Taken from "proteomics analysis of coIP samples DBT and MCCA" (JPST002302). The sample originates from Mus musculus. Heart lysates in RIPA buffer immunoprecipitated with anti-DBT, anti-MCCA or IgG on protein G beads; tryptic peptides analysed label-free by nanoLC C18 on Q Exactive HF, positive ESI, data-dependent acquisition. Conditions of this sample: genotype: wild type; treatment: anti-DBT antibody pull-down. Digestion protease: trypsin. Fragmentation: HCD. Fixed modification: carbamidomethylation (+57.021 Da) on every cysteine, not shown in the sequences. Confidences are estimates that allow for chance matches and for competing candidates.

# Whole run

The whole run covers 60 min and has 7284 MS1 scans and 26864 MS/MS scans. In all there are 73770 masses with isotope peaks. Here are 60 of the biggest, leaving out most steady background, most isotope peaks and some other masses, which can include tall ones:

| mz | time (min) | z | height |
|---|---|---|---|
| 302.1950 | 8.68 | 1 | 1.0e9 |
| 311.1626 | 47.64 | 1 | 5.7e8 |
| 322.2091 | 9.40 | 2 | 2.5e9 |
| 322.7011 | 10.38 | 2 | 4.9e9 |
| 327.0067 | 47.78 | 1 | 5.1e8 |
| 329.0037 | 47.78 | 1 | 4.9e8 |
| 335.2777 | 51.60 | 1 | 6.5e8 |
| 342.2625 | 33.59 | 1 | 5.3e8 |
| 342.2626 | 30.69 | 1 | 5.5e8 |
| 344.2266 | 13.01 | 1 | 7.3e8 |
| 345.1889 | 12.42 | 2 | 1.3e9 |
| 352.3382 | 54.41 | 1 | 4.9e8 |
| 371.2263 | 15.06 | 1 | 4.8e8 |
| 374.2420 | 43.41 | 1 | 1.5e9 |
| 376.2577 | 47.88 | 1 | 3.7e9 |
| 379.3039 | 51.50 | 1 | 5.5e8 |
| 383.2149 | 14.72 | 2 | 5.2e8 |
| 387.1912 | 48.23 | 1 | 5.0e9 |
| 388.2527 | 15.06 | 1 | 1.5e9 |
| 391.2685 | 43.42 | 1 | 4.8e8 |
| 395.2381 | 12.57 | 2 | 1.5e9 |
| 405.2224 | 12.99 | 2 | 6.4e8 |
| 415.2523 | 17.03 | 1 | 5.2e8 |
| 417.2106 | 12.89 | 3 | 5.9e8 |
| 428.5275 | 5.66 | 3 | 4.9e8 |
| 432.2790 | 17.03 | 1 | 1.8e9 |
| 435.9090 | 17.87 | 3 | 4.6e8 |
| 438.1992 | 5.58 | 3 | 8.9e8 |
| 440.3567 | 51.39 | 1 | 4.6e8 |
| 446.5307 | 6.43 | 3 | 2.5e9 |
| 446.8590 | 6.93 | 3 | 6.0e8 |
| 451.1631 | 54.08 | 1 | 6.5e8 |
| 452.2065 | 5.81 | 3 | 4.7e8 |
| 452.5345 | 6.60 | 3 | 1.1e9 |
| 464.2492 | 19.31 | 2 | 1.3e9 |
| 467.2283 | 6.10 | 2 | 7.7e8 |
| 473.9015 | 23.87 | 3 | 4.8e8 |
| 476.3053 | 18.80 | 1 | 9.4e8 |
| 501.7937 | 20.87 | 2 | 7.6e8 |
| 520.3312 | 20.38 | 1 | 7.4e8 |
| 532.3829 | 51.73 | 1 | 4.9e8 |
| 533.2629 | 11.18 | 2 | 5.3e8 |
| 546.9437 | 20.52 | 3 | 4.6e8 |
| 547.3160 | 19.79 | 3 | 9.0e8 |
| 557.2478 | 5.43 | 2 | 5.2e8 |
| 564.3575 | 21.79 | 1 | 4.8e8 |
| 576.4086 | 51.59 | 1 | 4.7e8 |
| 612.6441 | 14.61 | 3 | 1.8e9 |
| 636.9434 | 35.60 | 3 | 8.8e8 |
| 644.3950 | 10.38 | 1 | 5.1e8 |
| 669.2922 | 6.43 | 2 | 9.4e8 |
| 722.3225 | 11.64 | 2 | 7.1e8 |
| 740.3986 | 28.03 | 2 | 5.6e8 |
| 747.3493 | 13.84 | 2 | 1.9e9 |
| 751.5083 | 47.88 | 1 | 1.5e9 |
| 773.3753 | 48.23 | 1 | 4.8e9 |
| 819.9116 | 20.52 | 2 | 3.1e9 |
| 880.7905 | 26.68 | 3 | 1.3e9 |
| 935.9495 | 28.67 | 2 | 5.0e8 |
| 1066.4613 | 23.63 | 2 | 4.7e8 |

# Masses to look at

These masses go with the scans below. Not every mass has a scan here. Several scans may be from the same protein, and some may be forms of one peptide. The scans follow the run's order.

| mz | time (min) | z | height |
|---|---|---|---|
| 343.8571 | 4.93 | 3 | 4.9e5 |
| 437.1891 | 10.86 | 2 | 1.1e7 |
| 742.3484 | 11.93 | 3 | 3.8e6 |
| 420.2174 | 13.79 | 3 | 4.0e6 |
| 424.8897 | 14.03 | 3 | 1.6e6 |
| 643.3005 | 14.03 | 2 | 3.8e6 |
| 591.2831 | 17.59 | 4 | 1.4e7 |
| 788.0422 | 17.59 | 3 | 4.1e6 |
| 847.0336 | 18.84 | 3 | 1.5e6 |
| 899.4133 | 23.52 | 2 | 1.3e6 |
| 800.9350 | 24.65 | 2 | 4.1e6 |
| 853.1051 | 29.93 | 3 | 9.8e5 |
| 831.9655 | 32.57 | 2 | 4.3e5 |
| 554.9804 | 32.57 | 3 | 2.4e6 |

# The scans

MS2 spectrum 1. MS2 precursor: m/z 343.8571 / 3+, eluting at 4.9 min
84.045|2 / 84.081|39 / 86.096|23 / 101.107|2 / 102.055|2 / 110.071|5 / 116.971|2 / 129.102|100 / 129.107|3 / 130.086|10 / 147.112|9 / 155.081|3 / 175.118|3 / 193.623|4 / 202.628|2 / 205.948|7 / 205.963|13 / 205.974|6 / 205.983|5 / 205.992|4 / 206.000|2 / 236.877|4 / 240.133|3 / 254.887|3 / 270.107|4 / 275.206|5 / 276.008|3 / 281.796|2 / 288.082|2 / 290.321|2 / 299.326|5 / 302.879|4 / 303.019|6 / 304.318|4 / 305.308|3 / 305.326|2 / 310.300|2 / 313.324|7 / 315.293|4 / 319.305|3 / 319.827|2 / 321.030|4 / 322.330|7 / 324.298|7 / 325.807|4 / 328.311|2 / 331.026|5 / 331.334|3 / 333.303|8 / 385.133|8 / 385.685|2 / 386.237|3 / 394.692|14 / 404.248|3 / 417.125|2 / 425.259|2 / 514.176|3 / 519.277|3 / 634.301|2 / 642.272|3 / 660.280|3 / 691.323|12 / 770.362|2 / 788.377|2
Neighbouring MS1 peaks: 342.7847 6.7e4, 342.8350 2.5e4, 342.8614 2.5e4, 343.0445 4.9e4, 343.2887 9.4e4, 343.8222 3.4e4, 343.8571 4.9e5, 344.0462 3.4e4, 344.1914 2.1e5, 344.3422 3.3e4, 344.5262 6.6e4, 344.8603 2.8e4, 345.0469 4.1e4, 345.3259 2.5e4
Hits: {"IKPGDDEKK": 0.99}
Peak annotations: imm(E-H2O) 84.045 | imm(K-NH3) 84.081 | imm(L/I) 86.096 | imm(K) 101.107 | imm(E) 102.055 | y1-H2O 129.102 | y1-NH3 130.086 | y1 147.112 | y3-H2O²⁺ 193.623 | y3²⁺ 202.628 | PGD internal 270.107 | y2 275.206 | GDD internal 288.082 | PGDD internal 385.133 | y7-H2O²⁺ 385.685 | y3-H2O 386.237 | y7²⁺ 394.692 | y3 404.248 | GDDE internal 417.125 | PGDDE internal 514.176 | y4 519.277 | y5 634.301 | PGDDEK internal 642.272 | y6 691.323 | y7-H2O 770.362 | y7 788.377

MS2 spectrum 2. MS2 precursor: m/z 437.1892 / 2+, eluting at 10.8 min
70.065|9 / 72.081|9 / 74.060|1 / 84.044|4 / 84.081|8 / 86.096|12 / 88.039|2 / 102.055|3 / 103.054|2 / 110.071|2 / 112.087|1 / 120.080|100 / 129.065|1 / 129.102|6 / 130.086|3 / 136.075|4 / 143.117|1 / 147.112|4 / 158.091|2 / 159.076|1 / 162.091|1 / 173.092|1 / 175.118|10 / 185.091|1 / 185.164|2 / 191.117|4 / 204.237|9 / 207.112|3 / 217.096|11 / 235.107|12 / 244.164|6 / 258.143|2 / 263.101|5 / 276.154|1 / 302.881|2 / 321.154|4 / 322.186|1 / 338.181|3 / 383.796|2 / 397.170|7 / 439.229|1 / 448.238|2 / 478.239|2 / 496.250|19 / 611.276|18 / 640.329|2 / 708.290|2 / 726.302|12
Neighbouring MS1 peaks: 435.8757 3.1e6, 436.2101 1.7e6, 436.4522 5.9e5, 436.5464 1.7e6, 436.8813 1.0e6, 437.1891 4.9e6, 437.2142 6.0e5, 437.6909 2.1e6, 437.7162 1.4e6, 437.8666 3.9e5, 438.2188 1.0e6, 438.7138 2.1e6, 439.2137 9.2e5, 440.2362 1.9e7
Hits: {"FDDGTYR": 0.99}
Peak annotations: imm(T) 74.060 | imm(D) 88.039 | imm(R-NH3) 112.087 | imm(F) 120.080 | imm(Y) 136.075 | y1-NH3 158.091 | GT internal 159.076 | y1 175.118 | a2 235.107 | b2 263.101 | y2-NH3 321.154 | y2 338.181 | y3 439.229 | y4-H2O 478.239 | y4 496.250 | y5 611.276 | y6-H2O 708.290 | y6 726.302

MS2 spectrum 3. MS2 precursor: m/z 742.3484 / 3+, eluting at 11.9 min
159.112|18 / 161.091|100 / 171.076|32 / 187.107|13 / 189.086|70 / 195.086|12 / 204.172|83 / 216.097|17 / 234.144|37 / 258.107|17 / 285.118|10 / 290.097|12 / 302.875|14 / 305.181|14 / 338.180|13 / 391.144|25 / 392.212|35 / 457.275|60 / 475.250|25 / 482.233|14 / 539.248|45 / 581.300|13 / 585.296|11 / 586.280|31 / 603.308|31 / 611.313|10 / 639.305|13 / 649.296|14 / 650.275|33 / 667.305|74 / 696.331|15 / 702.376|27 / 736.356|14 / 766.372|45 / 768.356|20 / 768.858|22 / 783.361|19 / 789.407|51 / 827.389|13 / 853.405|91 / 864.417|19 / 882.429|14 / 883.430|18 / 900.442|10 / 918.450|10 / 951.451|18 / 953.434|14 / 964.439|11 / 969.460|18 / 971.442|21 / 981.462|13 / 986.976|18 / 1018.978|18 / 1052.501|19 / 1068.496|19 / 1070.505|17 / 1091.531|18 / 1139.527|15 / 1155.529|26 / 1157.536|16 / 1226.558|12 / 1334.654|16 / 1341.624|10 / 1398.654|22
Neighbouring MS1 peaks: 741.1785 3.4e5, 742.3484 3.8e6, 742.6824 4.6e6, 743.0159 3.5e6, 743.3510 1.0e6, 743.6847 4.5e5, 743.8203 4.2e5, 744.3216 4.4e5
Hits: {"TSSDVSLHGSVSSQSVQM[Oxidation]SASK": 0.99}
Peak annotations: VS-CO internal 159.112 | a2 161.091 | b2-H2O 171.076 | VS internal 187.107 | b2 189.086 | HG internal 195.086 | SQ internal 216.097 | y2 234.144 | b3-H2O 258.107 | SSD internal 290.097 | y3 305.181 | SLH internal 338.180 | b4 391.144 | y4 392.212 | y5-CH4SO 475.250 | y9-H2O²⁺ 482.233 | y5 539.248 | y6-CH4SO 603.308 | y6-H2O 649.296 | y6-NH3 650.275 | y6 667.305 | y7-CH4SO 702.376 | y15-CH4SO²⁺ 736.356 | y7 766.372 | y15²⁺ 768.356 | y15²⁺+i 768.858 | y8-CH4SO 789.407 | b8 827.389 | y8 853.405 | b10-H2O 953.434 | y9-NH3 964.439 | b10 971.442 | y9 981.462 | y20-CH4SO²⁺ 986.976 | y20²⁺ 1018.978 | b11-H2O 1052.501 | y10 1068.496 | b11 1070.505 | y11-CH4SO 1091.531 | b12-H2O 1139.527 | y11 1155.529 | b12 1157.536 | b13-H2O 1226.558 | y14-CH4SO 1334.654 | y13 1341.624 | y14 1398.654

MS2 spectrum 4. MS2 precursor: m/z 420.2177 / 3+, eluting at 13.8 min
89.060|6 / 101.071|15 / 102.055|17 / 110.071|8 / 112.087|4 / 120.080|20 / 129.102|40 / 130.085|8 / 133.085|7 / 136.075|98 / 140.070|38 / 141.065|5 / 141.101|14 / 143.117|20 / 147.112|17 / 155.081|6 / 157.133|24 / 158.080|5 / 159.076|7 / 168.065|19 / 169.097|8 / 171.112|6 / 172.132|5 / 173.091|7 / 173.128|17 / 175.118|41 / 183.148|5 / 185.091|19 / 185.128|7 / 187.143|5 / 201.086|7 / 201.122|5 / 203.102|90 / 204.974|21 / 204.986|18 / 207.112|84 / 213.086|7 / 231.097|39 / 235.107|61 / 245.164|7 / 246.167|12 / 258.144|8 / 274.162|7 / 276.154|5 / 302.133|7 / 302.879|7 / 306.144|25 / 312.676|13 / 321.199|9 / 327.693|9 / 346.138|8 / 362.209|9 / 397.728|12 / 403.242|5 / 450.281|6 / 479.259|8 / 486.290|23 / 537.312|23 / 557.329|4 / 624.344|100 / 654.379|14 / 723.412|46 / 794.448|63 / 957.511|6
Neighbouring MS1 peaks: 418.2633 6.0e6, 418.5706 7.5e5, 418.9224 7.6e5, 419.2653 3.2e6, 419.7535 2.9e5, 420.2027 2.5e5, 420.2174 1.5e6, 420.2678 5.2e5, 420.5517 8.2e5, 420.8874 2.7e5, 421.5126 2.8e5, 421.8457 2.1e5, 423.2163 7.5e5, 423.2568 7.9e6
Hits: {"TEAYAVSSFKR": 0.99}
Peak annotations: imm(E) 102.055 | imm(R-NH3) 112.087 | imm(F) 120.080 | imm(Y) 136.075 | AV-CO internal 143.117 | AV internal 171.112 | EA-CO internal 173.091 | y1 175.118 | EA internal 201.086 | a2 203.102 | AY-CO internal 207.112 | b2-H2O 213.086 | b2 231.097 | AY internal 235.107 | AVS internal 258.144 | b3 302.133 | AYA internal 306.144 | y5²⁺ 312.676 | y6²⁺ 362.209 | y7²⁺ 397.728 | y3 450.281 | y8²⁺ 479.259 | y4 537.312 | y5 624.344 | y6 723.412 | y7 794.448 | y8 957.511

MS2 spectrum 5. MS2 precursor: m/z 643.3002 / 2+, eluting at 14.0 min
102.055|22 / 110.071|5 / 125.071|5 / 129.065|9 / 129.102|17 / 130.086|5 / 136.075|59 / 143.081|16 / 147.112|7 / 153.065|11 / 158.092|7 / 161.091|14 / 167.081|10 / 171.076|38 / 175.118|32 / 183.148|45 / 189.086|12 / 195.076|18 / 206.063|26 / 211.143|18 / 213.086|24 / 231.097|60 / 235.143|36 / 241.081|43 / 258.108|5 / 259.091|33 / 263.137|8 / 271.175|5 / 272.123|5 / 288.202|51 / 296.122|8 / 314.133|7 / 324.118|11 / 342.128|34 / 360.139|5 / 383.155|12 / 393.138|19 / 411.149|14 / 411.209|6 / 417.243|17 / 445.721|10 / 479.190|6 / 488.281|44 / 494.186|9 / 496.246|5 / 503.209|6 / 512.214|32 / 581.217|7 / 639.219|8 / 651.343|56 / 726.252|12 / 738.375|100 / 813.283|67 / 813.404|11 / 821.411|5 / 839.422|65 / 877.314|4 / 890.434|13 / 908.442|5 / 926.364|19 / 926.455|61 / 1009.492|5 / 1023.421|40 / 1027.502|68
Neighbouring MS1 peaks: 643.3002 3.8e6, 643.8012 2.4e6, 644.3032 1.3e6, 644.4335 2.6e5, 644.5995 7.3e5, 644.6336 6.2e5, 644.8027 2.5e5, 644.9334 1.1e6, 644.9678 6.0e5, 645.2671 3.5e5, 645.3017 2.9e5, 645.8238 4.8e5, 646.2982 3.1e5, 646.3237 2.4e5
Hits: {"EETSTSYAELR": 0.99}
Peak annotations: a1 102.055 | imm(Y) 136.075 | y1-NH3 158.092 | TS-CO internal 161.091 | TS-H2O internal 171.076 | y1 175.118 | TS internal 189.086 | a2 231.097 | b2-H2O 241.081 | b2 259.091 | y2-NH3 271.175 | y2 288.202 | b3-H2O 342.128 | b3 360.139 | y7-H2O²⁺ 411.209 | y3 417.243 | y4 488.281 | y5 651.343 | y6 738.375 | y7-H2O 821.411 | y7 839.422 | y8-H2O 908.442 | y8 926.455 | y9-H2O 1009.492 | y9 1027.502

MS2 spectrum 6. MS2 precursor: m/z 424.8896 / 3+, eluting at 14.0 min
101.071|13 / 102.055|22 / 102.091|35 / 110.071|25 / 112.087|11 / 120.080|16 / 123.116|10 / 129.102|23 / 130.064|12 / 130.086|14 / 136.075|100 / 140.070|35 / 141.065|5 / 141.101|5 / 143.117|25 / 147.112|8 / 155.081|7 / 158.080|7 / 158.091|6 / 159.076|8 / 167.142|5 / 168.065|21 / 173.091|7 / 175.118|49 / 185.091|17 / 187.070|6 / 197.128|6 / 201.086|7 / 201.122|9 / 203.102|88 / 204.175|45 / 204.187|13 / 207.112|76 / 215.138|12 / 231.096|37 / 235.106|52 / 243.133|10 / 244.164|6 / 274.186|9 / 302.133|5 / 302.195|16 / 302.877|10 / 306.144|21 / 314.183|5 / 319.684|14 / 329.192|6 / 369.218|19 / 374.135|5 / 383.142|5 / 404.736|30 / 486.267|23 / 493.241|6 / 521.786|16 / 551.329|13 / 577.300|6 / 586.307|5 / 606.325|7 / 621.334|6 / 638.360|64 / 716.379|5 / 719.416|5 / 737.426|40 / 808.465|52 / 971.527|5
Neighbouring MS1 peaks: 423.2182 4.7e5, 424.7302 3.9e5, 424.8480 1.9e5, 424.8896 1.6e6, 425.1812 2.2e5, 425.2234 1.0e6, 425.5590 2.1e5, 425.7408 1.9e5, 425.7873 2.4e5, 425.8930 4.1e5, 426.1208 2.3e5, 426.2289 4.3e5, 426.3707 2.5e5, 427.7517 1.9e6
Against scan 4, the neutral mass is about 14.02 Da heavier. The peaks in common include that scan's b2, b3 and y1. Moved by the same mass, divided by the ion's charge: scan 4's y4 to 551.329, y5 to 638.360, y5²⁺ to 319.684, y6 to 737.426, y6²⁺ to 369.218.
Hits: {"TEAYAVSSFK[Methyl]R": 0.85, "other": 0.15}
Peak annotations: imm(E) 102.055 | imm(R-NH3) 112.087 | imm(F) 120.080 | imm(Y) 136.075 | y1-NH3 158.091 | EA-CO internal 173.091 | y1 175.118 | EA internal 201.086 | a2 203.102 | AY-CO internal 207.112 | b2 231.096 | AY internal 235.106 | b3 302.133 | AYA internal 306.144 | y5²⁺ 319.684 | y6²⁺ 369.218 | y7²⁺ 404.736 | y8²⁺ 486.267 | y9²⁺ 521.786 | y4 551.329 | y10-H2O²⁺ 577.300 | y10²⁺ 586.307 | y5-NH3 621.334 | y5 638.360 | y6-H2O 719.416 | y6 737.426 | y7 808.465 | y8 971.527

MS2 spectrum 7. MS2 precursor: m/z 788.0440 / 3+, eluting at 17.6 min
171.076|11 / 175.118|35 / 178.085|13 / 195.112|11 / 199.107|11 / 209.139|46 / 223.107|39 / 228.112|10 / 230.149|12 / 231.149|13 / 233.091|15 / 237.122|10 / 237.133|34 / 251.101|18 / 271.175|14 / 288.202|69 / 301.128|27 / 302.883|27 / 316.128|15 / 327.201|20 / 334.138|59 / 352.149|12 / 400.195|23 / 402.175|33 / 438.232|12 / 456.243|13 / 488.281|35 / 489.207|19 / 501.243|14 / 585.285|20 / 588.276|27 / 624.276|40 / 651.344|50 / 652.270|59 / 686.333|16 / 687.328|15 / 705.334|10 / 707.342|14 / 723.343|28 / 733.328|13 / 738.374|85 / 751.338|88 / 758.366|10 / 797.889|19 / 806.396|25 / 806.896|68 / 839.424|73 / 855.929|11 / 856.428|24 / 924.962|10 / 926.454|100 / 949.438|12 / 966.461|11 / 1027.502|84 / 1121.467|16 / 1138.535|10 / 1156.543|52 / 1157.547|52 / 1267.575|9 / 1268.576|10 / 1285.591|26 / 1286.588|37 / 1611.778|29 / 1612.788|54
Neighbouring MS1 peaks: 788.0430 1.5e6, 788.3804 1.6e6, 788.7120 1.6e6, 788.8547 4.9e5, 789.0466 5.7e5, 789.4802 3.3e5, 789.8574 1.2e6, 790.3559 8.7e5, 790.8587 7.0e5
Compared with scan 5, the neutral mass is about 1076.52 Da heavier. Shared peaks include that scan's y1, y2, y4, y5, y6, y7, y8 and y9.
Hits: {"YSTYHVPTKEETSTSYAELR": 0.99}
Peak annotations: y1 175.118 | PT internal 199.107 | HV-CO internal 209.139 | a2 223.107 | TK internal 230.149 | b2-H2O 233.091 | HV internal 237.133 | b2 251.101 | y2-NH3 271.175 | y2 288.202 | YH internal 301.128 | PTK internal 327.201 | b3-H2O 334.138 | b3 352.149 | YHV internal 400.195 | TYH internal 402.175 | PTKE internal 456.243 | y4 488.281 | STYH internal 489.207 | TYHV internal 501.243 | PTKEE internal 585.285 | a5 624.276 | y5 651.344 | b5 652.270 | PTKEET internal 686.333 | y12²⁺ 707.342 | a6 723.343 | b6-H2O 733.328 | y6 738.374 | b6 751.338 | y14²⁺ 806.396 | y7 839.424 | y15²⁺ 855.929 | y8 926.454 | b8 949.438 | y9 1027.502 | y10-H2O 1138.535 | y10 1156.543 | y10+i 1157.547 | y11-H2O 1267.575 | y11-H2O+i 1268.576 | y11 1285.591 | y11+i 1286.588 | y14 1611.778 | y14+i 1612.788

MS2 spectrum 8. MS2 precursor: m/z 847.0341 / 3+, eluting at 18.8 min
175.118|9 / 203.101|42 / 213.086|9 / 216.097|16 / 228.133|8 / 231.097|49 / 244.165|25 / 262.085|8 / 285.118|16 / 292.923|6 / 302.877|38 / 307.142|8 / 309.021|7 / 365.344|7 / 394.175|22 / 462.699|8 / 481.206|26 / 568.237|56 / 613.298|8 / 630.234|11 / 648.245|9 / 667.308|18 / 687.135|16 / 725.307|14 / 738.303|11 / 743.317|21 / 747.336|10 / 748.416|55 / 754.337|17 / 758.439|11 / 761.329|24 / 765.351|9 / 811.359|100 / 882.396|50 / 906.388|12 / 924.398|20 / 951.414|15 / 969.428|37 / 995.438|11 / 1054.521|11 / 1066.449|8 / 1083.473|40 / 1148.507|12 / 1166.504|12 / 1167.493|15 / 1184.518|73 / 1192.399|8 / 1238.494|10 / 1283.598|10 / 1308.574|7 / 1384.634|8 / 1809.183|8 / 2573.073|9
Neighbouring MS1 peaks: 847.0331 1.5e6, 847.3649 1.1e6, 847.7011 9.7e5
Hits: {"TETSDGGLYACTVTNSAGSVSSSCK": 0.99}
Peak annotations: a2 203.101 | b2-H2O 213.086 | TN internal 216.097 | GGL internal 228.133 | b2 231.097 | CT internal 262.085 | y2 307.142 | y3 394.175 | y4 481.206 | y5 568.237 | b7-H2O 630.234 | b7 648.245 | y6 667.308 | b8-H2O 743.317 | y7 754.337 | b8 761.329 | y8 811.359 | y9 882.396 | b9-H2O 906.388 | b9 924.398 | y10-H2O 951.414 | y10 969.428 | b10 995.438 | y11-NH3 1066.449 | y11 1083.473 | y12-H2O 1166.504 | y12-NH3 1167.493 | y12 1184.518 | b12-H2O 1238.494 | y13 1283.598 | y14 1384.634

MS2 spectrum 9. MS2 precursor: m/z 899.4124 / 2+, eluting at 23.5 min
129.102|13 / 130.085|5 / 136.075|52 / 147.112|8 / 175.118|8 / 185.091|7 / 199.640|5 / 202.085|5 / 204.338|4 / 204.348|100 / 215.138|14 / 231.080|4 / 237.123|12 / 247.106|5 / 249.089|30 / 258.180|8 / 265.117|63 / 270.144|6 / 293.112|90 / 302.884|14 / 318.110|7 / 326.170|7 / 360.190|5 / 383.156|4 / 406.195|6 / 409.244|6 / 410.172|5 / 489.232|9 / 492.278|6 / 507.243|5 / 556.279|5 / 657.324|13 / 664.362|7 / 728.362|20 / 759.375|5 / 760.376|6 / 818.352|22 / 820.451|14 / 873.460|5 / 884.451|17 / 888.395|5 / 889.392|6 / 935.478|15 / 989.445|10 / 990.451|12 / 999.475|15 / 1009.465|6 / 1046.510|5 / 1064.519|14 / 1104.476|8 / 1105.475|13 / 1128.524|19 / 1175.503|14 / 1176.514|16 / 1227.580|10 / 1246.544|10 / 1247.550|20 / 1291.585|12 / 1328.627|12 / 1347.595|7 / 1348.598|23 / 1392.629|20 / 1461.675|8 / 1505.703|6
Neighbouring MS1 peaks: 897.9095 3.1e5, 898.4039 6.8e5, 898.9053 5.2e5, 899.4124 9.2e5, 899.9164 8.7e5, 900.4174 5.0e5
Hits: {"YEITYEDGVATM[Oxidation]YVK": 0.99}
Peak annotations: y1-H2O 129.102 | y1-NH3 130.085 | imm(Y) 136.075 | y1 147.112 | IT internal 215.138 | TM[Oxidation]-H2O internal 231.080 | TM[Oxidation] internal 249.089 | a2 265.117 | b2 293.112 | b3 406.195 | y3 409.244 | M[Oxidation]YV internal 410.172 | b4-H2O 489.232 | y4-CH4SO 492.278 | b4 507.243 | y4 556.279 | y5 657.324 | y6-CH4SO 664.362 | y6 728.362 | y8-CH4SO 820.451 | y8 884.451 | y9-CH4SO 935.478 | y9 999.475 | y10-CH4SO 1064.519 | y10 1128.524 | y11-CH4SO 1227.580 | y11 1291.585 | y12-CH4SO 1328.627 | y12 1392.629 | y13 1505.703

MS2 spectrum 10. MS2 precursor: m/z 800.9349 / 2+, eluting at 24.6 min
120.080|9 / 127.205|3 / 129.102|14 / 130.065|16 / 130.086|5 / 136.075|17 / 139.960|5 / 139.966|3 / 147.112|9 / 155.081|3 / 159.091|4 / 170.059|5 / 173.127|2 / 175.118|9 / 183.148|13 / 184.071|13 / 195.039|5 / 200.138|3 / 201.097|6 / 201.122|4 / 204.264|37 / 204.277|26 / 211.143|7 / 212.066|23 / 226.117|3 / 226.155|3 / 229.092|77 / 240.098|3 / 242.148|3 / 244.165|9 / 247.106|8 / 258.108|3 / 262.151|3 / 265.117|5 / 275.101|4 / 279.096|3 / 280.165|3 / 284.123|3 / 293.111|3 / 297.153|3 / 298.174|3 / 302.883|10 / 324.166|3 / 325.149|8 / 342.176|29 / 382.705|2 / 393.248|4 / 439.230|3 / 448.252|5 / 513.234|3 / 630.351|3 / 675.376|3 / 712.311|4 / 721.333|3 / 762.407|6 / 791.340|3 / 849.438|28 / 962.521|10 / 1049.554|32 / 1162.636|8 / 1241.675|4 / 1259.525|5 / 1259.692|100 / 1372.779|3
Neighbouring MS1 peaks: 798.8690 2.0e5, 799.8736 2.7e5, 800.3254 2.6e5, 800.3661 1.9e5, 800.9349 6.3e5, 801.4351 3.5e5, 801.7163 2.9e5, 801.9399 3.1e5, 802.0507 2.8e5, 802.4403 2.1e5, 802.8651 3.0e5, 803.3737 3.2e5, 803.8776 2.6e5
Hits: {"NNLPISISSNISVSR": 0.99}
Peak annotations: IS-CO internal 173.127 | y1 175.118 | LP-CO internal 183.148 | a2 201.097 | IS internal 201.122 | LP internal 211.143 | b2-NH3 212.066 | b2 229.092 | y2 262.151 | PIS-H2O internal 280.165 | PIS internal 298.174 | b3-H2O 324.166 | b3-NH3 325.149 | b3 342.176 | b4 439.230 | y4 448.252 | y12²⁺ 630.351 | y6 675.376 | y7 762.407 | y8 849.438 | y9 962.521 | y10 1049.554 | y11 1162.636 | y12-H2O 1241.675 | y12 1259.692 | y13 1372.779

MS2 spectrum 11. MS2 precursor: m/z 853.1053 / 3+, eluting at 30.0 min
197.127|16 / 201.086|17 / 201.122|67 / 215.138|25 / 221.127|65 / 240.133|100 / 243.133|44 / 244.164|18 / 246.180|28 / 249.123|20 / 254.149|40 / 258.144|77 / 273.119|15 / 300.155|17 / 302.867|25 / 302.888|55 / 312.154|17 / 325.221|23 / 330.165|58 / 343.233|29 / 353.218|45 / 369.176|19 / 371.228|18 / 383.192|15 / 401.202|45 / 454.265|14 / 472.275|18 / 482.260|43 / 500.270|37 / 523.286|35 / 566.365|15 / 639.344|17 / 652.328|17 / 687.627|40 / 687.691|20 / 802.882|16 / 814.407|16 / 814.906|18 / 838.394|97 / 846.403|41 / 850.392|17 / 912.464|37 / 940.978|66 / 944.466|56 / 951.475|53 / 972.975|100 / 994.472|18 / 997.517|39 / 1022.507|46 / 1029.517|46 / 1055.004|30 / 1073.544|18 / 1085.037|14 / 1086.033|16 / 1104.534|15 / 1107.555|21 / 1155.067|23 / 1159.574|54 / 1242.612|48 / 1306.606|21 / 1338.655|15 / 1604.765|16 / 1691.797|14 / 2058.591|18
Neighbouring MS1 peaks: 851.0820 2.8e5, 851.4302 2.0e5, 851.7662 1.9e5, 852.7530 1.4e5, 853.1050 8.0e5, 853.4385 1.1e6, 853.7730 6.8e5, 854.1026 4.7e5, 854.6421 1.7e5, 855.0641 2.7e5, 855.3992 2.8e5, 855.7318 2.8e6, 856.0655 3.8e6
Hits: {"VASIEIGPVSGQIM[Oxidation]HAIGEEGGYVK": 0.99}
Peak annotations: PV internal 197.127 | SI internal 201.122 | IE-CO internal 215.138 | b3-H2O 240.133 | IE internal 243.133 | y2 246.180 | GPV internal 254.149 | b3 258.144 | SGQ internal 273.119 | EIG internal 300.155 | SIE-H2O internal 312.154 | SIE internal 330.165 | a4 343.233 | b4-H2O 353.218 | b4 371.228 | ASIE internal 401.202 | a5 472.275 | b5-H2O 482.260 | b5 500.270 | y5 523.286 | y6 652.328 | y15²⁺ 802.882 | y16-CH4SO²⁺ 814.407 | y16-CH4SO²⁺+i 814.906 | y8 838.394 | y16²⁺ 846.403 | y18-CH4SO²⁺ 912.464 | y19-CH4SO²⁺ 940.978 | y18²⁺ 944.466 | y9 951.475 | y19²⁺ 972.975 | y20-CH4SO²⁺ 997.517 | y10 1022.507 | y20²⁺ 1029.517 | y21-H2O²⁺ 1085.037 | y11 1159.574 | y12-CH4SO 1242.612 | y12 1306.606 | y15 1604.765 | y16 1691.797

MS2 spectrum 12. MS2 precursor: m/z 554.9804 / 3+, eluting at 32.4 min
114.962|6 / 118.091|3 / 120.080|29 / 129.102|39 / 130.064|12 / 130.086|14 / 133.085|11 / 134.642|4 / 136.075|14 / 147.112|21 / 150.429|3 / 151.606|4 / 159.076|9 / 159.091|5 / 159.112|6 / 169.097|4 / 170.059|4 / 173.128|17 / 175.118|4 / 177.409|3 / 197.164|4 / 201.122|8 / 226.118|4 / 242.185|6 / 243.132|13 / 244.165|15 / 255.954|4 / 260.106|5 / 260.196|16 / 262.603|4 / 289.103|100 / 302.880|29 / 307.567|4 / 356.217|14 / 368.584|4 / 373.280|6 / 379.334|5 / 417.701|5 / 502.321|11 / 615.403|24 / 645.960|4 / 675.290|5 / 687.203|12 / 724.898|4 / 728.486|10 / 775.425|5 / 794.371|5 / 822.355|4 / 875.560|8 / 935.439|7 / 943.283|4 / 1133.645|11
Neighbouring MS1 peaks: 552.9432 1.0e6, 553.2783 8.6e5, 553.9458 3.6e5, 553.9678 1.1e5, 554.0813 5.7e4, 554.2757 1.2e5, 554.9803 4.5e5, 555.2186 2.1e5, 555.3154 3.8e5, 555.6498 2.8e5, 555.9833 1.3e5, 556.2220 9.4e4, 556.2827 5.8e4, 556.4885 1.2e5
Hits: {"LSSNKEEFILEILK": 0.99}
Peak annotations: imm(F) 120.080 | y1-H2O 129.102 | y1-NH3 130.086 | y1 147.112 | a2 173.128 | b2 201.122 | y2-H2O 242.185 | y2 260.196 | ILE internal 356.217 | y3 373.280 | y4 502.321 | y5 615.403 | y6 728.486 | y13²⁺ 775.425 | y7 875.560 | b8 935.439 | y9 1133.645

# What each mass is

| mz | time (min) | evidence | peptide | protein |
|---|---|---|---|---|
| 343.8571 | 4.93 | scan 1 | IKPGDDEKK | Ttn |
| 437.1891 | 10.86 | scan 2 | FDDGTYR | Ttn |
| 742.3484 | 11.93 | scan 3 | TSSDVSLHGSVSSQSVQM[Oxidation]SASK | Ttn |
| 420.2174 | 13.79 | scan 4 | TEAYAVSSFKR | Ttn |
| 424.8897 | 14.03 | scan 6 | TEAYAVSSFK[Methyl]R | Ttn |
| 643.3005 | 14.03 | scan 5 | EETSTSYAELR | Ttn |
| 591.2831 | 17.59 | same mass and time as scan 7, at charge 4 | YSTYHVPTKEETSTSYAELR | Ttn |
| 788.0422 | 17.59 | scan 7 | YSTYHVPTKEETSTSYAELR | Ttn |
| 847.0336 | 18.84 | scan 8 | TETSDGGLYACTVTNSAGSVSSSCK | Ttn |
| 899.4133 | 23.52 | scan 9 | YEITYEDGVATM[Oxidation]YVK | Ttn |
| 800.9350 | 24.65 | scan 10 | NNLPISISSNISVSR | Ttn |
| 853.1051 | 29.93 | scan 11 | VASIEIGPVSGQIM[Oxidation]HAIGEEGGYVK | Ttn |
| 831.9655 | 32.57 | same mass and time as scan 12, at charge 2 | LSSNKEEFILEILK | Ttn |
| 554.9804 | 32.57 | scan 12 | LSSNKEEFILEILK | Ttn |

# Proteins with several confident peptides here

- Scans 1, 2, 3, 4, 5, 6, 7, 8, 9, 10, 11 and 12: 11 peptides of Titin (Ttn, A2ASS6). These scans cover residues 33351-33375, 33404-33418, 33423-33429, 33518-33526, 33949-33968, 34280-34290, 34689-34727, 34959-34973 and 35027-35048 of its 35213 residues.